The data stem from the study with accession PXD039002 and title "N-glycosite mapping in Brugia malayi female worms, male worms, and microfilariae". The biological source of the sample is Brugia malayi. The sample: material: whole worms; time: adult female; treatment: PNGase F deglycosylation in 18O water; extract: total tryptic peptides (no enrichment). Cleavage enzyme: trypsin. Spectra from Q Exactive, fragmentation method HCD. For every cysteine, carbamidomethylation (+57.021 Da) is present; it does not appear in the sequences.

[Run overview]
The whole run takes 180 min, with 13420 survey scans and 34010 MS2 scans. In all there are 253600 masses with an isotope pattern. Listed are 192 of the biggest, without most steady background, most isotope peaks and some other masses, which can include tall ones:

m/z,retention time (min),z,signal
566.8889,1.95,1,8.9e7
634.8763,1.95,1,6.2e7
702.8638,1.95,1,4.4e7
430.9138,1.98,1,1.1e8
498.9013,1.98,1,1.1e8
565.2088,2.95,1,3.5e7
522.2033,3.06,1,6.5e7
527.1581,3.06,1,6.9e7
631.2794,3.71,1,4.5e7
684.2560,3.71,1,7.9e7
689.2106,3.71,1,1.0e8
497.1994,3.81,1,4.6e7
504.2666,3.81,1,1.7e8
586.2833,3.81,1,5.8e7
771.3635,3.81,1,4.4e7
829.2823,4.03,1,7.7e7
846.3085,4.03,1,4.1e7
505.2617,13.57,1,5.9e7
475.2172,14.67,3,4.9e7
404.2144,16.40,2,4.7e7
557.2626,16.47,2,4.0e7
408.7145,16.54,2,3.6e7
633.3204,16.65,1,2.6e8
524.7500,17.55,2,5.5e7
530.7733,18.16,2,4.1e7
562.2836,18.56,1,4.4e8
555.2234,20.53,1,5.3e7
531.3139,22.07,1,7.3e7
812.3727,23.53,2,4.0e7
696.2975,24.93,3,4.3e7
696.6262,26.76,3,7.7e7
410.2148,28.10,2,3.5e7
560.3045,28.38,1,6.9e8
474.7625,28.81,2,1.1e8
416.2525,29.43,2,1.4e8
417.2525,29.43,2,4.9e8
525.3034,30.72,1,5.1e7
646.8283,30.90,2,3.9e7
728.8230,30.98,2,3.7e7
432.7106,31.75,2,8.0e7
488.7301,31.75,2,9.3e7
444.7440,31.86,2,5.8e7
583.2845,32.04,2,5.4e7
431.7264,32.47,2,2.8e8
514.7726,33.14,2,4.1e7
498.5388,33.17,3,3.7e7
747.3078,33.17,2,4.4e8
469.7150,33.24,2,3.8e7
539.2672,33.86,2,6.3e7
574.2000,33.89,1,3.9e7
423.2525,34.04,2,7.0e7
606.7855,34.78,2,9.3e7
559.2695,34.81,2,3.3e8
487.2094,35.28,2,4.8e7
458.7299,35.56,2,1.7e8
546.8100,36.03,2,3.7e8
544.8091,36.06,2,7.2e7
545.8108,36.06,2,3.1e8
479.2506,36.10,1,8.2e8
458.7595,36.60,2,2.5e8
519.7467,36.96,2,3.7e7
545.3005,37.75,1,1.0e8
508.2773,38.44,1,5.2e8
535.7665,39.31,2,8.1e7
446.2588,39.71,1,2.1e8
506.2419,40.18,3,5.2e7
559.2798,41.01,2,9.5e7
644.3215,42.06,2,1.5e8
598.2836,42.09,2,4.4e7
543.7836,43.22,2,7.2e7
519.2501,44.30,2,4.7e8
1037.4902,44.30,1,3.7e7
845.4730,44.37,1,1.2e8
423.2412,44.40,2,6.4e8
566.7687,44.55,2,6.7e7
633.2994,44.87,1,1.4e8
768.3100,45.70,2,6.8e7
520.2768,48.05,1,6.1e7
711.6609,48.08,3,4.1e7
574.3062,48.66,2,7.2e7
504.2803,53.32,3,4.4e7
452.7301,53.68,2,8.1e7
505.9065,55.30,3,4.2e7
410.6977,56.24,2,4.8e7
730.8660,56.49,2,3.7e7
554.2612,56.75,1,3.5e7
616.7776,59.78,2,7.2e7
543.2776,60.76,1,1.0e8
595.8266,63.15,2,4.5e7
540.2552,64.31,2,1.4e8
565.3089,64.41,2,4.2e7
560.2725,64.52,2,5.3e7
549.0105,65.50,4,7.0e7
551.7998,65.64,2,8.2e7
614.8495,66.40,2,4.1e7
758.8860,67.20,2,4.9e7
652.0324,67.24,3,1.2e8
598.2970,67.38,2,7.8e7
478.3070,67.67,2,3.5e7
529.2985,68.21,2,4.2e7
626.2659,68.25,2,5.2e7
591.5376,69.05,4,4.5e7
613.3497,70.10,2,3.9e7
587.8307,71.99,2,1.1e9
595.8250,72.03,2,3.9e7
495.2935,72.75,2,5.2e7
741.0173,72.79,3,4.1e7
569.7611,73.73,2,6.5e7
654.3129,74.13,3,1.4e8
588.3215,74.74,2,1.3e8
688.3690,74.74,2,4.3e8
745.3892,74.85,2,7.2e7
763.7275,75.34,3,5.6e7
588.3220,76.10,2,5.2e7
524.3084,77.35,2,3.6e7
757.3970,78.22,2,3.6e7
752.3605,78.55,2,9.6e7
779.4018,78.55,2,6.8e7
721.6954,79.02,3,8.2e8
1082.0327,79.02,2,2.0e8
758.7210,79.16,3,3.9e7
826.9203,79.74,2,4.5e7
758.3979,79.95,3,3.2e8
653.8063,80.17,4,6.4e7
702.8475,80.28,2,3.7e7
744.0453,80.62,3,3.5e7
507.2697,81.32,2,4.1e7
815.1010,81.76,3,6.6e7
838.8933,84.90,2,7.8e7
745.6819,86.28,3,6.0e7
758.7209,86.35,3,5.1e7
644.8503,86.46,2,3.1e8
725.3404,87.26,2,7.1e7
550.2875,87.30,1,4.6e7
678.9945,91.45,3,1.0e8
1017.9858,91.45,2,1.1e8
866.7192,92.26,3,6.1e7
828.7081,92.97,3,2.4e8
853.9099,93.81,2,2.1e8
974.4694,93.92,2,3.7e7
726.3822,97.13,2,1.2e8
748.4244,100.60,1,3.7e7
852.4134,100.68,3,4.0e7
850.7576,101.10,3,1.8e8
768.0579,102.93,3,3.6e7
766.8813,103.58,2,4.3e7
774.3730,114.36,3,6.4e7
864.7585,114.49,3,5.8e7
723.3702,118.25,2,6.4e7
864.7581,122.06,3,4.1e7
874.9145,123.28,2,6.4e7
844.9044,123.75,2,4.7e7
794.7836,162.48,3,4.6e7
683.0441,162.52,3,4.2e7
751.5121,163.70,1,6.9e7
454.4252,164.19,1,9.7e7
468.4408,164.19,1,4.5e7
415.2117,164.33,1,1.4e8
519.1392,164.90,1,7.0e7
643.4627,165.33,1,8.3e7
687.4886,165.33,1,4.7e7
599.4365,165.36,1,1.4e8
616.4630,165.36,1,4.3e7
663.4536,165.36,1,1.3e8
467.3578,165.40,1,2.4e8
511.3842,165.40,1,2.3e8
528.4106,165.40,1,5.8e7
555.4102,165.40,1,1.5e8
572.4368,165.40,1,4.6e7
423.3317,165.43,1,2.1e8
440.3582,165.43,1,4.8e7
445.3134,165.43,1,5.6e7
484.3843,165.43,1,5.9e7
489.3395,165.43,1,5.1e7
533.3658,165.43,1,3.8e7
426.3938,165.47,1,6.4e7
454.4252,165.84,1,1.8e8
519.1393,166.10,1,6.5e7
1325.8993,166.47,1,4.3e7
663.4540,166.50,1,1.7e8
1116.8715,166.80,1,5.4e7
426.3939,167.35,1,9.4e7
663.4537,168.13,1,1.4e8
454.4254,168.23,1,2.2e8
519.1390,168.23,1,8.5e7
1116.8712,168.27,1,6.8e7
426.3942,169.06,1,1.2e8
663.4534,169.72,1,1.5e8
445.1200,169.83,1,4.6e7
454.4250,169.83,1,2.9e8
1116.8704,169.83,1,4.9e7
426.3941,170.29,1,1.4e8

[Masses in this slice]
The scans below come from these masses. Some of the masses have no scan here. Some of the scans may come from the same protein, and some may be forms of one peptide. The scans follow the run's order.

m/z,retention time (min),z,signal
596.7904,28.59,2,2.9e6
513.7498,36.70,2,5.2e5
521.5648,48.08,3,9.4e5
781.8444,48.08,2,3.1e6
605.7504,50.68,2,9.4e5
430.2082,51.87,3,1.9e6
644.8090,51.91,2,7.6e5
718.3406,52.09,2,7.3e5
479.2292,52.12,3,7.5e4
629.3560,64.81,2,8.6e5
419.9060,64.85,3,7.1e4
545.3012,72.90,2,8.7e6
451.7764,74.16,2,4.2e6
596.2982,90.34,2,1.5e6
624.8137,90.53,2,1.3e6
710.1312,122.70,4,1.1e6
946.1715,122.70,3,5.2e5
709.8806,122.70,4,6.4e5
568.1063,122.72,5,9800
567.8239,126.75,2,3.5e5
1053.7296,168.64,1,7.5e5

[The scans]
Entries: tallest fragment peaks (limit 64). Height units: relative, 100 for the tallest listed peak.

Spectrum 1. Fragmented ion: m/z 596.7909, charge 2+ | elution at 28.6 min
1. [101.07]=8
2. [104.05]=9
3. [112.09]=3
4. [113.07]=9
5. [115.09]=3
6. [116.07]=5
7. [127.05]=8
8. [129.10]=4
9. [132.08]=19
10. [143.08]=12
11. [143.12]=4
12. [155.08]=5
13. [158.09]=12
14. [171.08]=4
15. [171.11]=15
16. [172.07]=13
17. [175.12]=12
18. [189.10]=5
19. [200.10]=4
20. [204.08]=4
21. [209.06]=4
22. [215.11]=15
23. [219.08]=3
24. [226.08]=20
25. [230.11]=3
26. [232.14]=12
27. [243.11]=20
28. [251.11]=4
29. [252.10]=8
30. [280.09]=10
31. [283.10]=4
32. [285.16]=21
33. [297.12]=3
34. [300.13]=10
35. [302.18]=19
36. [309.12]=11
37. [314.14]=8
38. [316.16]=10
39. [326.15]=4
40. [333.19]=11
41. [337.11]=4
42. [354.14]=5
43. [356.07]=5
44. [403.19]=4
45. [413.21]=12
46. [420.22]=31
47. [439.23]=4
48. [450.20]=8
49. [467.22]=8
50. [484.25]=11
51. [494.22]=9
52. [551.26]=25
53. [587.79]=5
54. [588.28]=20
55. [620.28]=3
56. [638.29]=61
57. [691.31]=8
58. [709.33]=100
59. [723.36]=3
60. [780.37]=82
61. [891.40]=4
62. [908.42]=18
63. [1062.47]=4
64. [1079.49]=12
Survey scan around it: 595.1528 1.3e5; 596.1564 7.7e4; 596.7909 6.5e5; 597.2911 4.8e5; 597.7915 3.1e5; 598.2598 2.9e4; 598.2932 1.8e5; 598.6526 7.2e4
Identified fragments:
y1	175.12
y2	232.14
y3	333.19
y4	420.22
y5	551.26
y6	638.29
y7	709.33
y8	780.37
y9	908.42
y11	1079.49
b2	171.11
b3	285.16
b4	413.21
b5	484.25
y1-NH3	158.09
y2-NH3	215.11
y3-NH3	316.16
y4-NH3	403.19
y6-H2O	620.28
y7-H2O	691.31
y9-NH3	891.40
y11-NH3	1062.47
b5-NH3	467.22
a2	143.12
p-H2O++	587.79
p-NH3++	588.28
int(AA-CO)	115.09
int(AA)	143.08
int(GN)	172.07
int(QA)	200.10
int(SM)	219.08
int(AAS)	230.11
int(NQ)	243.11
int(GNQ)	300.13
int(NQA)	314.14
imm Q	101.07
imm M	104.05
imm R-NH3	112.09
Top hit: LGNQAASMSTGR
Confidence: high
Protein: Fatty acid synthase (Bm2014, A0A4E9F532)

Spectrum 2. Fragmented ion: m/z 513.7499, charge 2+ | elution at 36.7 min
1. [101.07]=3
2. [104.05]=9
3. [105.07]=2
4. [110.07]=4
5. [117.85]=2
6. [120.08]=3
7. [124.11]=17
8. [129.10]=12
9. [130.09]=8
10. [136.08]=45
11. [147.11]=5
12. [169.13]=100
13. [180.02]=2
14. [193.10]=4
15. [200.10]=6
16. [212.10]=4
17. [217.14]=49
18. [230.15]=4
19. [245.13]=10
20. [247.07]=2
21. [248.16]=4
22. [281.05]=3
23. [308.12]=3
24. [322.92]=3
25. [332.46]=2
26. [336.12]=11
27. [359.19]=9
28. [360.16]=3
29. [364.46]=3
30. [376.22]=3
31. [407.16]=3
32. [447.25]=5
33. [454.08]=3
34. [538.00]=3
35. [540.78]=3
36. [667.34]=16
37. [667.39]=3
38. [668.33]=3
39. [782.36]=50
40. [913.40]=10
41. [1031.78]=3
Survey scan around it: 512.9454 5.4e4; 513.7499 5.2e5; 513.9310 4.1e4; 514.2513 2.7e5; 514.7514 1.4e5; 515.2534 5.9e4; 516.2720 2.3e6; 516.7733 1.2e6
Identified fragments:
y1	147.11
y2	248.16
y3	376.22
y4	447.25
y6	667.34
y7	782.36
y8	913.40
b2	245.13
b3	360.16
y1-H2O	129.10
y1-NH3	130.09
y2-H2O	230.15
y3-NH3	359.19
a2	217.14
int(AQ)	200.10
int(MN[+0.9840])	247.07
int(N[+0.9840]GY)	336.12
int(N[+0.9840]GYA)	407.16
imm Q	101.07
imm M	104.05
imm Y	136.08
Top hit: LMN[+0.9840]GYAQTK
Confidence: high
Protein: Fatty acid synthase (Bm2014, A0A4E9F532)

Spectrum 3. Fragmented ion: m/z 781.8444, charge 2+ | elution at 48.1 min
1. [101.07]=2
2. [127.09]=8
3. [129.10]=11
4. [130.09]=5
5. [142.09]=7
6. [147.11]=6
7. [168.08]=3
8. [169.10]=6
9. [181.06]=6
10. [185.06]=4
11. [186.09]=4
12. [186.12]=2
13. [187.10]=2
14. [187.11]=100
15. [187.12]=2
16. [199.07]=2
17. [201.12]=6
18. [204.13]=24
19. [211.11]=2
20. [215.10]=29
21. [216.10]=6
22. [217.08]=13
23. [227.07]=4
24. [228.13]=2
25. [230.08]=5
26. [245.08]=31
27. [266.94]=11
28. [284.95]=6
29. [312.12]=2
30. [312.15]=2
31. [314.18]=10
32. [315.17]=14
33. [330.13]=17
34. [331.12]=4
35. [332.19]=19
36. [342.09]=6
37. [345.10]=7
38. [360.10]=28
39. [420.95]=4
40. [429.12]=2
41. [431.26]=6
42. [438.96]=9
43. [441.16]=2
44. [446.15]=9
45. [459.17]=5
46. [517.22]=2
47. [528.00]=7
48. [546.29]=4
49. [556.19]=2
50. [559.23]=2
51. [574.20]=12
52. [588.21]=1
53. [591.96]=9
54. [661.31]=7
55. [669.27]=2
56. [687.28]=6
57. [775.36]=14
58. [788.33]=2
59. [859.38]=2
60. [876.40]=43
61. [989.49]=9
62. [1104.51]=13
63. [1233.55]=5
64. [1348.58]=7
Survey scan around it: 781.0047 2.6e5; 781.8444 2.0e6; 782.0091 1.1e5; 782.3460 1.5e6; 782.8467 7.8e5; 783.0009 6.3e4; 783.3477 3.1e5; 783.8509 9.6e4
Identified fragments:
y1	147.11
y2	204.13
y3	332.19
y4	431.26
y5	546.29
y6	661.31
y7	775.36
y8	876.40
y9	989.49
y10	1104.51
y11	1233.55
y12	1348.58
b2	215.10
b3	330.13
b4	459.17
b5	574.20
b6	687.28
b7	788.33
y1-H2O	129.10
y1-NH3	130.09
y2-H2O	186.12
y3-H2O	314.18
y3-NH3	315.17
y8-NH3	859.38
b3-H2O	312.12
b4-H2O	441.16
b5-H2O	556.19
b6-H2O	669.27
a2	187.11
int(QG)	186.09
int(TN)	216.10
int(DE-CO)	217.08
int(DE-H2O)	227.07
int(VQ)	228.13
int(ND)	230.08
int(DE)	245.08
int(TND)	331.12
int(DED-H2O)	342.09
int(NDD)	345.10
int(DED)	360.10
int(TNDD)	446.15
imm Q	101.07
Top hit: DVDEDITNDDVQGK
Confidence: high
Protein: Fatty acid synthase (Bm2014, A0A4E9F532)

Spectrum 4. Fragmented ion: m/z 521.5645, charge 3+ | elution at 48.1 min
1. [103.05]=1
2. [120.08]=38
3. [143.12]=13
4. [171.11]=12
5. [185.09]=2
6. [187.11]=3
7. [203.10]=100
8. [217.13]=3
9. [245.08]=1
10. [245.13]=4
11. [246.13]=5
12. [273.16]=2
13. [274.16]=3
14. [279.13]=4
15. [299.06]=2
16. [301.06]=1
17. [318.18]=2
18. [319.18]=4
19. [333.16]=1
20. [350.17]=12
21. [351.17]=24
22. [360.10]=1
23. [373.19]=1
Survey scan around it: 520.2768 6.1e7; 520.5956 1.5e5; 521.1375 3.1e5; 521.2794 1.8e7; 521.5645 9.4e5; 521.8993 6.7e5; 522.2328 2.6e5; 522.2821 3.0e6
Identified fragments:
a2	187.11
Top hit: DVDEDITNDDVQGK
Confidence: low
Protein: Fatty acid synthase (Bm2014, A0A4E9F532), if the peptide is right

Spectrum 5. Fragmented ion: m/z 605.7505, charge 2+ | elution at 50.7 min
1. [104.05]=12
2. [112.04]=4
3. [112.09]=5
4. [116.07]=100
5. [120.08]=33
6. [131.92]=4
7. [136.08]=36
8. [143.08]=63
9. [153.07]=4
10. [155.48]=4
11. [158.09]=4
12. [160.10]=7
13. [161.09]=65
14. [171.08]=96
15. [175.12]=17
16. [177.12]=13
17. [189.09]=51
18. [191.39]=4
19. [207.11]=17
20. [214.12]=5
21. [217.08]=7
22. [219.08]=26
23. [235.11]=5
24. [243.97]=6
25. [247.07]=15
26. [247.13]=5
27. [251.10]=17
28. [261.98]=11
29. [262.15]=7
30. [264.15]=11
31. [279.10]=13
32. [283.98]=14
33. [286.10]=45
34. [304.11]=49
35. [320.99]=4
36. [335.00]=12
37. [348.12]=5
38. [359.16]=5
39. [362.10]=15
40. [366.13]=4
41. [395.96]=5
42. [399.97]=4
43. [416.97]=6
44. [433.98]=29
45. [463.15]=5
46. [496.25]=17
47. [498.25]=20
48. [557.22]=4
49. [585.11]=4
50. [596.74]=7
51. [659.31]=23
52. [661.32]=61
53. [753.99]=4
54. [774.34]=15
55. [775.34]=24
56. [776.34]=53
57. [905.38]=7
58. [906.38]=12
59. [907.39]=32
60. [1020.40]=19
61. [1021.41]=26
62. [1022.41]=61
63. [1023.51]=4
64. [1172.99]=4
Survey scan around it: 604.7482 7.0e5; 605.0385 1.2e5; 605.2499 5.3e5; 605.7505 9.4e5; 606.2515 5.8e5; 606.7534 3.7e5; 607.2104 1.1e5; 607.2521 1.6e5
Identified fragments:
y1	175.12
y2	262.15
y4	496.25
y5	659.31
y6	774.34
y7	905.38
y8	1020.40
b2	189.09
b3	304.11
y1-NH3	158.09
b2-H2O	171.08
b3-H2O	286.10
a2	161.09
int(DYS-H2O)	348.12
int(DMD)	362.10
int(DYS)	366.13
int(TDMD)	463.15
imm M	104.05
imm R-NH3	112.09
imm F	120.08
imm Y	136.08
y6 isotope	775.34
y6 2nd isotope	776.34
y7 isotope	906.38
y7 2nd isotope	907.39
y8 isotope	1021.41
y8 2nd isotope	1022.41
Top hit: STDMDYSFSR at M+2
Confidence: high
Protein: Fatty acid synthase (Bm2014, A0A4E9F532)

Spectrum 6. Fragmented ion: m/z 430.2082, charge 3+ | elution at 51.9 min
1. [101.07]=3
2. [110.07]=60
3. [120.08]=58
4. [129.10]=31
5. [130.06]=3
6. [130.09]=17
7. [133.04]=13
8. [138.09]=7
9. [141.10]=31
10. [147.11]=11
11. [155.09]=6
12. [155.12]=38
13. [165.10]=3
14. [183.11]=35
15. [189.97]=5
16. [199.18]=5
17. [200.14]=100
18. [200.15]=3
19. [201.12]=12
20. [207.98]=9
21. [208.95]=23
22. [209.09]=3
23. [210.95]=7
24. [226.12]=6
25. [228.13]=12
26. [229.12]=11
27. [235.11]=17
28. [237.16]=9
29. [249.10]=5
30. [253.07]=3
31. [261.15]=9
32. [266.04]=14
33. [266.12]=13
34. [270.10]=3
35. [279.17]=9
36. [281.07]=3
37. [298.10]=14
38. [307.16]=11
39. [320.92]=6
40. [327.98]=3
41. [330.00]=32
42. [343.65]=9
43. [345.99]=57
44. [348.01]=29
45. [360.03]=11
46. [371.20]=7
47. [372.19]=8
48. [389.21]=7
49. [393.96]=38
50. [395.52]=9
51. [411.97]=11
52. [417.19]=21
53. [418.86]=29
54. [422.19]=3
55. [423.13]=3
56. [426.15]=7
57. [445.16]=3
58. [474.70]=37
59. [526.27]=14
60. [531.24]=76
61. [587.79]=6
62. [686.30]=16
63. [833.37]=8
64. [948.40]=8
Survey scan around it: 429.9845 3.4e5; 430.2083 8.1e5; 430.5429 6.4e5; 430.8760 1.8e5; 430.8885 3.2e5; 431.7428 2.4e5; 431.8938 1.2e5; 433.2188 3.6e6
Identified fragments:
y1	147.11
y2	261.15
y3	389.21
y4	526.27
y5	686.30
y5++	343.65
y6	833.37
y6++	417.19
y7	948.40
y7++	474.70
y8++	531.24
y9++	587.79
b2	228.13
y1-H2O	129.10
y1-NH3	130.09
y3-H2O	371.20
y3-NH3	372.19
a2	200.14
int(LD-CO)	201.12
int(LD)	229.12
int(HQ)	266.12
int(CH-CO)	270.10
int(CH)	298.10
int(DFC)	423.13
int(CHQ)	426.15
int(FCH)	445.16
imm Q	101.07
imm H	110.07
imm F	120.08
imm C(cam)	133.04
Top hit: NILDFCHQNK
Confidence: high
Protein: Fatty acid synthase (Bm2014, A0A4E9F532)

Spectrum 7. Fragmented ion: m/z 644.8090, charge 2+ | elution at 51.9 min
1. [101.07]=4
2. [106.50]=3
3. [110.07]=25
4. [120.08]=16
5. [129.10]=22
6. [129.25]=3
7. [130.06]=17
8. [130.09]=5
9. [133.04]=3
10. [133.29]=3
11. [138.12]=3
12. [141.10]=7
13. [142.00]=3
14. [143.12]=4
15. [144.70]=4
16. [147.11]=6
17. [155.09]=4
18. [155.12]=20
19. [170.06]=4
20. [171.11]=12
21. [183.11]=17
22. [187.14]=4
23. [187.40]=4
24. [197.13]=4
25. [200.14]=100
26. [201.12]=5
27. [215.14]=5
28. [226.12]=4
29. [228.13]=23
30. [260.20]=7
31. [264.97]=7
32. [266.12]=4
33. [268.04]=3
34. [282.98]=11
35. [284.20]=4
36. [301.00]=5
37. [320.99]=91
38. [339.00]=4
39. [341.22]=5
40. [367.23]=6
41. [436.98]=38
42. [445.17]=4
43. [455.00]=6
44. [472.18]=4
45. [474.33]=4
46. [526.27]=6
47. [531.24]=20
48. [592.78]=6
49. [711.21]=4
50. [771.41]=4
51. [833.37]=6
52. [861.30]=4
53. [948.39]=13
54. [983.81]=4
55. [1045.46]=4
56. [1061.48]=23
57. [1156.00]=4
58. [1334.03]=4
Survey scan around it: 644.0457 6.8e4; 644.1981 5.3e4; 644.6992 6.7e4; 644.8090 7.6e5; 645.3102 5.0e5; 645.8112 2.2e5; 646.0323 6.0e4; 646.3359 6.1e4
The same neutral mass as scan 6, in a different charge state and at about the same time. Recurring here: that scan's b2, y1, y4, y6, y7 and y8++.
Identified fragments:
y1	147.11
y4	526.27
y6	833.37
y7	948.39
y8	1061.48
y8++	531.24
b2	228.13
b3	341.22
y1-H2O	129.10
y1-NH3	130.09
a2	200.14
int(FCH)	445.17
imm Q	101.07
imm H	110.07
imm F	120.08
imm C(cam)	133.04
Top hit: NILDFCHQNK
Confidence: high
Protein: Fatty acid synthase (Bm2014, A0A4E9F532)

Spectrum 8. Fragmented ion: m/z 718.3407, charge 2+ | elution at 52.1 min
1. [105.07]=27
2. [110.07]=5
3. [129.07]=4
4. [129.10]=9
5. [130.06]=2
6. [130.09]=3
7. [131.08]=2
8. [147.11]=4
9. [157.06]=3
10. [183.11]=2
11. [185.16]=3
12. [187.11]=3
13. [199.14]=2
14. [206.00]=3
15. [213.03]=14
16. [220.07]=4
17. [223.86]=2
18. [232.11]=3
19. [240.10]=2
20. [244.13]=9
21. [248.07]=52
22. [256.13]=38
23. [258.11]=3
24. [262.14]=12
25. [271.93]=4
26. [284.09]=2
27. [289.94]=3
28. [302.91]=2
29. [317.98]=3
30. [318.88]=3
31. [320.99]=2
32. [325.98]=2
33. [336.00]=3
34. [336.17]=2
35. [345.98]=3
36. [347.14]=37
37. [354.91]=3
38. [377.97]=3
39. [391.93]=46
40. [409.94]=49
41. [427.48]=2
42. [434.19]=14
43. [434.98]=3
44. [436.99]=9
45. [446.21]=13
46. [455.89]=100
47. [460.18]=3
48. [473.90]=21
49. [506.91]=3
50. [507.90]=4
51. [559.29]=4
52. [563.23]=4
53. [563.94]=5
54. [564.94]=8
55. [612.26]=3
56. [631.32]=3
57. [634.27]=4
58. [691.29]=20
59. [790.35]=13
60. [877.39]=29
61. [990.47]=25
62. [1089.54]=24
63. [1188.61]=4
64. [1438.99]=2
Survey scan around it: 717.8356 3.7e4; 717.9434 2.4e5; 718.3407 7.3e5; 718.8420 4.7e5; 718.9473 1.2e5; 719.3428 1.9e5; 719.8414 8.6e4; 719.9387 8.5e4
Identified fragments:
y1	147.11
y2	262.14
y4	434.19
y5	563.23
y6	634.27
y7	691.29
y8	790.35
y9	877.39
y10	990.47
y11	1089.54
y12	1188.61
b2	248.07
b3	347.14
b4	446.21
b5	559.29
y1-H2O	129.10
y1-NH3	130.09
y2-H2O	244.13
a2	220.07
int(GAE-H2O)	240.10
int(GAE)	258.11
Top hit: SCVVISVGAEGDDK
Confidence: high
Protein: Fatty acid synthase (Bm2014, A0A4E9F532)

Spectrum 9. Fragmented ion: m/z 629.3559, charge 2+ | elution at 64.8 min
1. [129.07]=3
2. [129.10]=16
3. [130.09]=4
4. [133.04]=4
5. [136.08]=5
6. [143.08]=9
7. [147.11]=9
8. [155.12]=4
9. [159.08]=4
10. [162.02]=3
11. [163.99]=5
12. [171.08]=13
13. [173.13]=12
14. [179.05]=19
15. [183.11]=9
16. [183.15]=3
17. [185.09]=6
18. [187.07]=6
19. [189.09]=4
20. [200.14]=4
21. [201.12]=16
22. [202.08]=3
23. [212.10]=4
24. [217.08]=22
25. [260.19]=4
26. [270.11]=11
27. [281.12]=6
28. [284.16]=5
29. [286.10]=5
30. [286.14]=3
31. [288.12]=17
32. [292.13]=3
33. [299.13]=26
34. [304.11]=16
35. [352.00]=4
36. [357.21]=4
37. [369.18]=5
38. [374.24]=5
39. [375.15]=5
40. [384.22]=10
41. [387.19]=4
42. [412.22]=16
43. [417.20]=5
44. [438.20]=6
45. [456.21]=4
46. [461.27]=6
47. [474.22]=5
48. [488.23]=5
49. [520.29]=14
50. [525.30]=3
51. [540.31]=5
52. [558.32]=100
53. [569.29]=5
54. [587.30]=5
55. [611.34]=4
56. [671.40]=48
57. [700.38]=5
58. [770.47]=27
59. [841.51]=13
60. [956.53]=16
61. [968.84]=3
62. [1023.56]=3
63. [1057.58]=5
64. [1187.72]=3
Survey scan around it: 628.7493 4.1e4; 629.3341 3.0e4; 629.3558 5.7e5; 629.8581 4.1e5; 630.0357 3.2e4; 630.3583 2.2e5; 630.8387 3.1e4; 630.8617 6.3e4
Identified fragments:
y1	147.11
y2	260.19
y3	374.24
y4	461.27
y5	558.32
y6	671.40
y7	770.47
y8	841.51
y9	956.53
y10	1057.58
b2	201.12
b4	417.20
b5	488.23
b6	587.30
b7	700.38
y1-H2O	129.10
y1-NH3	130.09
y3-NH3	357.21
y5-H2O	540.31
y10-H2O++	520.29
b2-H2O	183.11
b3-H2O	284.16
b6-H2O	569.29
a2	173.13
int(DA-CO)	159.08
int(ST-H2O)	171.08
int(PS)	185.09
int(DA)	187.07
int(ST)	189.09
int(SN)	202.08
int(TD)	217.08
int(TDA-H2O)	270.11
int(PSN-H2O)	281.12
int(STD-H2O)	286.10
int(DAV)	286.14
int(TDA)	288.12
int(PSN)	299.13
int(STD)	304.11
int(STDA)	375.15
int(TDAV)	387.19
int(IPSN)	412.22
Top hit: LSTDAVIPSNLK
Confidence: high
Protein: Fatty acid synthase (Bm2014, A0A4E9F532)

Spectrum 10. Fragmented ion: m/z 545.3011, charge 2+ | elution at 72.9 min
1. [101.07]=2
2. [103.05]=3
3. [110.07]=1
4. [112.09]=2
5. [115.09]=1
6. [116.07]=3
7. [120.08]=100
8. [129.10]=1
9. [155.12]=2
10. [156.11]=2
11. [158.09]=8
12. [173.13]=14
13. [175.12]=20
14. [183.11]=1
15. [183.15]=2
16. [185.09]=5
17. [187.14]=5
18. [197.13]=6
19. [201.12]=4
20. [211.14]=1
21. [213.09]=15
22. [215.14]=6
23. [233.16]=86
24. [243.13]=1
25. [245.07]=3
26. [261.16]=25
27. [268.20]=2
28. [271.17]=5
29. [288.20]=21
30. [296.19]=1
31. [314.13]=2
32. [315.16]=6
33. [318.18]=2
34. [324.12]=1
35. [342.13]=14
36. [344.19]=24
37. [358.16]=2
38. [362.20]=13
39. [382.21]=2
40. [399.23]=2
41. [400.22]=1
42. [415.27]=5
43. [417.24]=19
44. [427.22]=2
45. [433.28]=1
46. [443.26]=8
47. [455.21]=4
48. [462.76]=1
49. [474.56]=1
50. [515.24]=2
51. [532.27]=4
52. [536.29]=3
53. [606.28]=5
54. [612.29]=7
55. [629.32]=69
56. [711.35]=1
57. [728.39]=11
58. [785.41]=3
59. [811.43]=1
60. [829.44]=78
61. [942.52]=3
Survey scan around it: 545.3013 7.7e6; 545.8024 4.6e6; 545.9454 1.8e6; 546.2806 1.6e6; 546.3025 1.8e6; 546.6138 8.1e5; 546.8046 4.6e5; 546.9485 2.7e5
Identified fragments:
y1	175.12
y2	288.20
y3	417.24
y4	532.27
y5	629.32
y5++	315.16
y6	728.39
y7	829.44
y8	942.52
b2	261.16
b3	362.20
y1-NH3	158.09
y2-NH3	271.17
y3-H2O	399.23
y3-NH3	400.22
y4-NH3	515.24
y5-NH3	612.29
y7-H2O	811.43
y8-H2O++	462.76
b3-H2O	344.19
b4-H2O	443.26
a2	233.16
p-H2O++	536.29
int(TV-CO)	173.13
int(TV-H2O)	183.11
int(PD-CO)	185.09
int(IT-CO)	187.14
int(VP)	197.13
int(TV)	201.12
int(PD)	213.09
int(IT)	215.14
int(EL)	243.13
int(DE)	245.07
int(PDE-H2O)	324.12
int(PDE)	342.13
int(DEL)	358.16
int(PDEL)	455.21
imm R-NH3	112.09
imm F	120.08
Top hit: FITVPDELR
Confidence: high
Protein: Fatty acid synthase (Bm2014, A0A4E9F532)

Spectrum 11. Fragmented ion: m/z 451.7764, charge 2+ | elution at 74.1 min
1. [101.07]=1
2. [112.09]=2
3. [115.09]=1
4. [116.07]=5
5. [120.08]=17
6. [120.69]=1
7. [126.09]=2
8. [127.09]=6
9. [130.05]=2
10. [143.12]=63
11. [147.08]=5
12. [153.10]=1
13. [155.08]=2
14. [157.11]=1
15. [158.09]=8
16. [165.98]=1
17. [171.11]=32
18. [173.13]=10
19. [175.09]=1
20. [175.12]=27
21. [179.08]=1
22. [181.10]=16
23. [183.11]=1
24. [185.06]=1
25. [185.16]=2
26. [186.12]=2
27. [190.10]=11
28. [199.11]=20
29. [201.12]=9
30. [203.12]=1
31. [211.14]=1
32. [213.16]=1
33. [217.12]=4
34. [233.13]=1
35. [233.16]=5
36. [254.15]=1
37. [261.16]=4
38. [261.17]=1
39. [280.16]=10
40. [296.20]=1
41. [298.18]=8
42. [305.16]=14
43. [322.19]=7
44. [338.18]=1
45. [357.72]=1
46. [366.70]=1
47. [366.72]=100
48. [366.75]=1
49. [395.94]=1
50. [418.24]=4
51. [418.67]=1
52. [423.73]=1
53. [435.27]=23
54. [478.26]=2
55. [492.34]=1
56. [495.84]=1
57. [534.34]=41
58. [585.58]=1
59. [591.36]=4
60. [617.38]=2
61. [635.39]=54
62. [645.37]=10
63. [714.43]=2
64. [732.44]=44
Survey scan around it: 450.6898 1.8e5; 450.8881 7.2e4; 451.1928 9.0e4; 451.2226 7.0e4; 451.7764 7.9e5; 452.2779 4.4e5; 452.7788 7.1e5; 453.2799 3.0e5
Identified fragments:
y1	175.12
y2	322.19
y3	435.27
y4	534.34
y5	635.39
y6	732.44
y6++	366.72
b2	171.11
y1-H2O	157.11
y1-NH3	158.09
y2-NH3	305.16
y3-NH3	418.24
y5-H2O	617.38
y6-H2O	714.43
y6-H2O++	357.72
b2-H2O	153.10
a2	143.12
int(TV-CO)	173.13
int(PT-H2O)	181.10
int(TV-H2O)	183.11
int(VI-CO)	185.16
int(PT)	199.11
int(TV)	201.12
int(LP)	211.14
int(VI)	213.16
int(IF-CO)	233.16
int(IF)	261.16
int(PTV-H2O)	280.16
int(PTV)	298.18
imm R-NH3	112.09
imm F	120.08
Top hit: GLPTVIFR
Confidence: high
Protein: Fatty acid synthase (Bm2014, A0A4E9F532)

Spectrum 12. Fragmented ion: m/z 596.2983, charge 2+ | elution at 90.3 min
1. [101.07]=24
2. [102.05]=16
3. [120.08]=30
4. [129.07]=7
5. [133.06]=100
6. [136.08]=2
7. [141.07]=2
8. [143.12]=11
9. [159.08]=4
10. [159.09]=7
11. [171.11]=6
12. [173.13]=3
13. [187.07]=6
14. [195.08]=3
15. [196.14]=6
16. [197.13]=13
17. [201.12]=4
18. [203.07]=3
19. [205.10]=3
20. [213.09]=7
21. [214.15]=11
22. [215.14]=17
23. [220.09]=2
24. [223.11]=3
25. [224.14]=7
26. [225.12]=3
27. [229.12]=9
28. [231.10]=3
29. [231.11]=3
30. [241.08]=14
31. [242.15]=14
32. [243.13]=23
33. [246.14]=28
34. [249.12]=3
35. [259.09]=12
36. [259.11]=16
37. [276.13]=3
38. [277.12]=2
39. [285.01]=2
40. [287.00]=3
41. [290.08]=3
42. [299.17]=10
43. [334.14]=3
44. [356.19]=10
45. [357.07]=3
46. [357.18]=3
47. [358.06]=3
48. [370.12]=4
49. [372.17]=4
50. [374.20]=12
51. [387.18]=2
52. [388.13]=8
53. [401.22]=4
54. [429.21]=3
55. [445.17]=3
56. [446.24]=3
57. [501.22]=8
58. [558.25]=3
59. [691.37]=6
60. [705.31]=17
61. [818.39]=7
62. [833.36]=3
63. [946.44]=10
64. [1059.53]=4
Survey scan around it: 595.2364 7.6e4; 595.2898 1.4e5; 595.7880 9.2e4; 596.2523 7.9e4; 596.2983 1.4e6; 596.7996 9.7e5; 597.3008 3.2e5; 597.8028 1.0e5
Identified fragments:
y1	133.06
y2	246.14
y3	374.20
y6	691.37
b2	243.13
b3	372.17
b4	501.22
b6	705.31
b7	818.39
b8	946.44
b9	1059.53
y2-NH3	229.12
y3-H2O	356.19
y3-NH3	357.18
b2-H2O	225.12
a2	215.14
int(GI-CO)	143.12
int(GI)	171.11
int(FG)	205.10
int(IQ-CO)	214.15
int(EE-CO)	231.10
int(EE-H2O)	241.08
int(IQ)	242.15
int(EF-CO)	249.12
int(EE)	259.09
int(EF-H2O)	259.11
int(EF)	277.12
int(GIQ)	299.17
int(EFG)	334.14
int(EEE-H2O)	370.12
int(EEE)	388.13
int(FGIQ)	446.24
imm Q	101.07
imm E	102.05
imm F	120.08
Top hit: IEEEFGIQLN
Confidence: high
Protein: Fatty acid synthase (Bm2014, A0A4E9F532)

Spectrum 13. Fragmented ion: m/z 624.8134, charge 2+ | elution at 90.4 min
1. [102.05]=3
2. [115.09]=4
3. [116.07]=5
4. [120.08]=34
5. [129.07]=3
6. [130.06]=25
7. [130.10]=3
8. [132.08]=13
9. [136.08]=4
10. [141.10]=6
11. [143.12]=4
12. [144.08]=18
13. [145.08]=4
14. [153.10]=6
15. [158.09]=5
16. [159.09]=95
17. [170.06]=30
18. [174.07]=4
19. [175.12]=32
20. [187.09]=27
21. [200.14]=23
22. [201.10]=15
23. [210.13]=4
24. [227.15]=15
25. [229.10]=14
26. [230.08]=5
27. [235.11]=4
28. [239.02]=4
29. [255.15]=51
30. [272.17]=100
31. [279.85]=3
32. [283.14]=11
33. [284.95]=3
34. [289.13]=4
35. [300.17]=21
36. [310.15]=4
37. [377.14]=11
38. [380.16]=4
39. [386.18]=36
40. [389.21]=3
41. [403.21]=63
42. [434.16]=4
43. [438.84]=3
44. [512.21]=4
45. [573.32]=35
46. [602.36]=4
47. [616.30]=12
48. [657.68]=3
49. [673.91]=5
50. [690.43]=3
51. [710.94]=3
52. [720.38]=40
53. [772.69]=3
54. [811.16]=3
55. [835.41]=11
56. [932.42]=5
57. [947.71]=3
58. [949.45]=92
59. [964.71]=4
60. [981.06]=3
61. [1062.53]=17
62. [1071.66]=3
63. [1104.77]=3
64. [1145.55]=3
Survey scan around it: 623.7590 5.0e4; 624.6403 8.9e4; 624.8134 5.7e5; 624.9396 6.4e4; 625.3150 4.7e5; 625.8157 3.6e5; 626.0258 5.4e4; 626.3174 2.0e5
Identified fragments:
y1	175.12
y3	403.21
y5	573.32
y6	720.38
y7	835.41
y8	949.45
y9	1062.53
b2	300.17
y1-NH3	158.09
y2-NH3	289.13
y3-NH3	386.18
y8-NH3	932.42
b4-NH3	512.21
a2	272.17
p-NH3++	616.30
int(PM-CO)	201.10
int(PM)	229.10
int(ND)	230.08
int(NDF)	377.14
int(NDFG)	434.16
imm F	120.08
imm W	159.09
Top hit: WINDFGIPMR
Confidence: high
Protein: Fatty acid synthase (Bm2014, A0A4E9F532)

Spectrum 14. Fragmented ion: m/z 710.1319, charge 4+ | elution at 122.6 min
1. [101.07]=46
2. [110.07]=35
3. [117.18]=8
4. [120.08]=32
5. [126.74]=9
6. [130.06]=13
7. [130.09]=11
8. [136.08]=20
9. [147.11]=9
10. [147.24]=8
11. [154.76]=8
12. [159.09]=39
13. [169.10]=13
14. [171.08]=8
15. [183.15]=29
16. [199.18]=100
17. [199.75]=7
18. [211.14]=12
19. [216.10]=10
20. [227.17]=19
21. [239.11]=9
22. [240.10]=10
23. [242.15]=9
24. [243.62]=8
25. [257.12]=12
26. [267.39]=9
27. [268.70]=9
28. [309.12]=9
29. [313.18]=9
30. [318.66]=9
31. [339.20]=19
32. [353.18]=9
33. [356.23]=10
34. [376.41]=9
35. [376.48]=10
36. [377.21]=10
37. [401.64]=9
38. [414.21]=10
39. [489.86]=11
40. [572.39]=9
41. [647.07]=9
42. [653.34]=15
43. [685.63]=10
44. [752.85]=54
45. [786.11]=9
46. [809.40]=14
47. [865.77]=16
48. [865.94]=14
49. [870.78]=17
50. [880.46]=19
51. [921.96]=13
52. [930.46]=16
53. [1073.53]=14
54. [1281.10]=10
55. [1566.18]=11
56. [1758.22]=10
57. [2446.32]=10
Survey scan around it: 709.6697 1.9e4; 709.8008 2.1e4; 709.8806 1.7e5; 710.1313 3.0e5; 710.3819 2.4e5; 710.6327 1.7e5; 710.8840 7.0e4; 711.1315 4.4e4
Identified fragments:
y1	147.11
y9	1073.53
y13++	752.85
y14++	809.40
y15++	865.94
y17+++	653.34
y22+++	870.78
b2	227.17
y1-NH3	130.09
a2	199.18
int(IP-CO)	183.15
int(IP)	211.14
int(TN)	216.10
int(LQ)	242.15
int(QQ)	257.12
int(PLQ)	339.20
int(QWV)	414.21
imm Q	101.07
imm H	110.07
imm Y	136.08
imm W	159.09
Top hit: LIPLQQWVQLISTNEGAEYQQLHK at M+1
Confidence: fairly high
Protein: Fatty acid synthase (Bm2014, A0A4E9F532)

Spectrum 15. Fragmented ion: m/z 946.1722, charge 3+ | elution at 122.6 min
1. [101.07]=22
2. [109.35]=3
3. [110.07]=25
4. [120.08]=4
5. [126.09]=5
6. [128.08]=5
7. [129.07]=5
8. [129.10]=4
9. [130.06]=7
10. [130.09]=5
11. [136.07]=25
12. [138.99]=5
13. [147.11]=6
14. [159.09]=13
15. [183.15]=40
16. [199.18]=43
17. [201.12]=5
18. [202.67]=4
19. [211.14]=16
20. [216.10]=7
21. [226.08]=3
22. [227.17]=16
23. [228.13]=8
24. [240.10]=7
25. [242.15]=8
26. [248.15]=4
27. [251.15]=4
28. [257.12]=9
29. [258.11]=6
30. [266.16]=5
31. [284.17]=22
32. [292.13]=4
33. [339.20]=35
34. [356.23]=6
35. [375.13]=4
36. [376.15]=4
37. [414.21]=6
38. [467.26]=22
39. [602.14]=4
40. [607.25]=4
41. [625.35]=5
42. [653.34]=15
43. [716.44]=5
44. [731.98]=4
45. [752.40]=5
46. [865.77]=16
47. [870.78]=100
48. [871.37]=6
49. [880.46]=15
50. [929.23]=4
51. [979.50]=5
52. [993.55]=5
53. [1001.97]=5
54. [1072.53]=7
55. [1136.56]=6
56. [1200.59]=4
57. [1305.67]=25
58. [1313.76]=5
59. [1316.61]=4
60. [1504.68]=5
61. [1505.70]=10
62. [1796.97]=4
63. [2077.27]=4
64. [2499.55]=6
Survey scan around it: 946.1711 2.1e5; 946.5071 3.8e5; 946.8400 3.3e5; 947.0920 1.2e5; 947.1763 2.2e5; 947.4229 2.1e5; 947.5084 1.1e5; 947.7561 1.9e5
Identified fragments:
y1	147.11
y2	284.17
y11	1316.61
y13	1504.68
y17++	979.50
y18++	1072.53
y19++	1136.56
y20++	1200.59
y22++	1305.67
y22+++	870.78
b2	227.17
y1-H2O	129.10
y1-NH3	130.09
y2-H2O	266.16
a2	199.18
int(EGA-H2O)	240.10
int(EGA)	258.11
int(PLQ)	339.20
int(QWV)	414.21
int(PLQQ)	467.26
int(PLQQW)	653.34
int(PLQQWV)	752.40
imm Q	101.07
imm H	110.07
imm Y	136.07
imm W	159.09
Top hit: LIPLQQWVQLISTNEGAEYQQLHK
Confidence: fairly high
Protein: Fatty acid synthase (Bm2014, A0A4E9F532)

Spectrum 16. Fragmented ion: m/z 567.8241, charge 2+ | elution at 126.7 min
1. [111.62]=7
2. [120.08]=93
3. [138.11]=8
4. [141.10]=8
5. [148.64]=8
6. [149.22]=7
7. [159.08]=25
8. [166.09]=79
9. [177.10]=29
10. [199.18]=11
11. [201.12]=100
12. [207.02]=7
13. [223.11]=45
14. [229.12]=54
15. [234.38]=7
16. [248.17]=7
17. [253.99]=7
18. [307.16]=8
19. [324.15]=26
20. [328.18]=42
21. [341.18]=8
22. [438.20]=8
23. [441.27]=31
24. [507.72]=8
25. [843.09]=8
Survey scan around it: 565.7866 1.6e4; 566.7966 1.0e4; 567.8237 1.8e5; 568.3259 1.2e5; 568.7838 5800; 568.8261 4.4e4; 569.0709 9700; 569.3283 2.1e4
Identified fragments:
y1	166.09
y2	223.11
y3	324.15
b2	229.12
b3	328.18
b4	441.27
a2	201.12
int(TG)	159.08
imm F	120.08
Top hit: DIVLLTGVTGF
Confidence: high
Protein: Fatty acid synthase (Bm2014, A0A4E9F532)

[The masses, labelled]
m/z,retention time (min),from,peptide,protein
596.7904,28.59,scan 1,LGNQAASMSTGR,Fatty acid synthase (A0A4E9F532)
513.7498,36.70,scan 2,LMN[+0.9840]GYAQTK,Fatty acid synthase (A0A4E9F532)
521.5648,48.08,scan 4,DVDEDITNDDVQGK (uncertain),"Fatty acid synthase (A0A4E9F532), if the peptide is right"
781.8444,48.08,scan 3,DVDEDITNDDVQGK,Fatty acid synthase (A0A4E9F532)
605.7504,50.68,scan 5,STDMDYSFSR at M+2,Fatty acid synthase (A0A4E9F532)
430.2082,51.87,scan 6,NILDFCHQNK,Fatty acid synthase (A0A4E9F532)
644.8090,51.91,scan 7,NILDFCHQNK,Fatty acid synthase (A0A4E9F532)
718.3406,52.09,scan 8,SCVVISVGAEGDDK,Fatty acid synthase (A0A4E9F532)
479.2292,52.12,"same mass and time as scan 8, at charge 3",SCVVISVGAEGDDK,Fatty acid synthase (A0A4E9F532)
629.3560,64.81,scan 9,LSTDAVIPSNLK,Fatty acid synthase (A0A4E9F532)
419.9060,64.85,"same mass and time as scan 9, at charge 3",LSTDAVIPSNLK,Fatty acid synthase (A0A4E9F532)
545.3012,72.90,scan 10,FITVPDELR,Fatty acid synthase (A0A4E9F532)
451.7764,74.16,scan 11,GLPTVIFR,Fatty acid synthase (A0A4E9F532)
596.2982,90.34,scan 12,IEEEFGIQLN,Fatty acid synthase (A0A4E9F532)
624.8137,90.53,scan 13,WINDFGIPMR,Fatty acid synthase (A0A4E9F532)
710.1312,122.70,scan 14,LIPLQQWVQLISTNEGAEYQQLHK at M+1,Fatty acid synthase (A0A4E9F532)
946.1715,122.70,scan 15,LIPLQQWVQLISTNEGAEYQQLHK,Fatty acid synthase (A0A4E9F532)
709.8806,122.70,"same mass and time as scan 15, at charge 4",LIPLQQWVQLISTNEGAEYQQLHK,Fatty acid synthase (A0A4E9F532)
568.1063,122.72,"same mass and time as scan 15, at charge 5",LIPLQQWVQLISTNEGAEYQQLHK,Fatty acid synthase (A0A4E9F532)
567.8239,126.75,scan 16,DIVLLTGVTGF,Fatty acid synthase (A0A4E9F532)
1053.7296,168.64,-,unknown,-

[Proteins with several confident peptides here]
- Scans 1, 2, 3, 5, 6, 7, 8, 9, 10, 11, 12, 13, 14, 15 and 16: 13 peptides of Fatty acid synthase (Bm2014, A0A4E9F532). These scans cover residues 375-383, 439-452, 566-575, 630-650, 760-769, 776-810, 824-843 and 914-947 of its 1238 residues. Scan 4 may belong here too.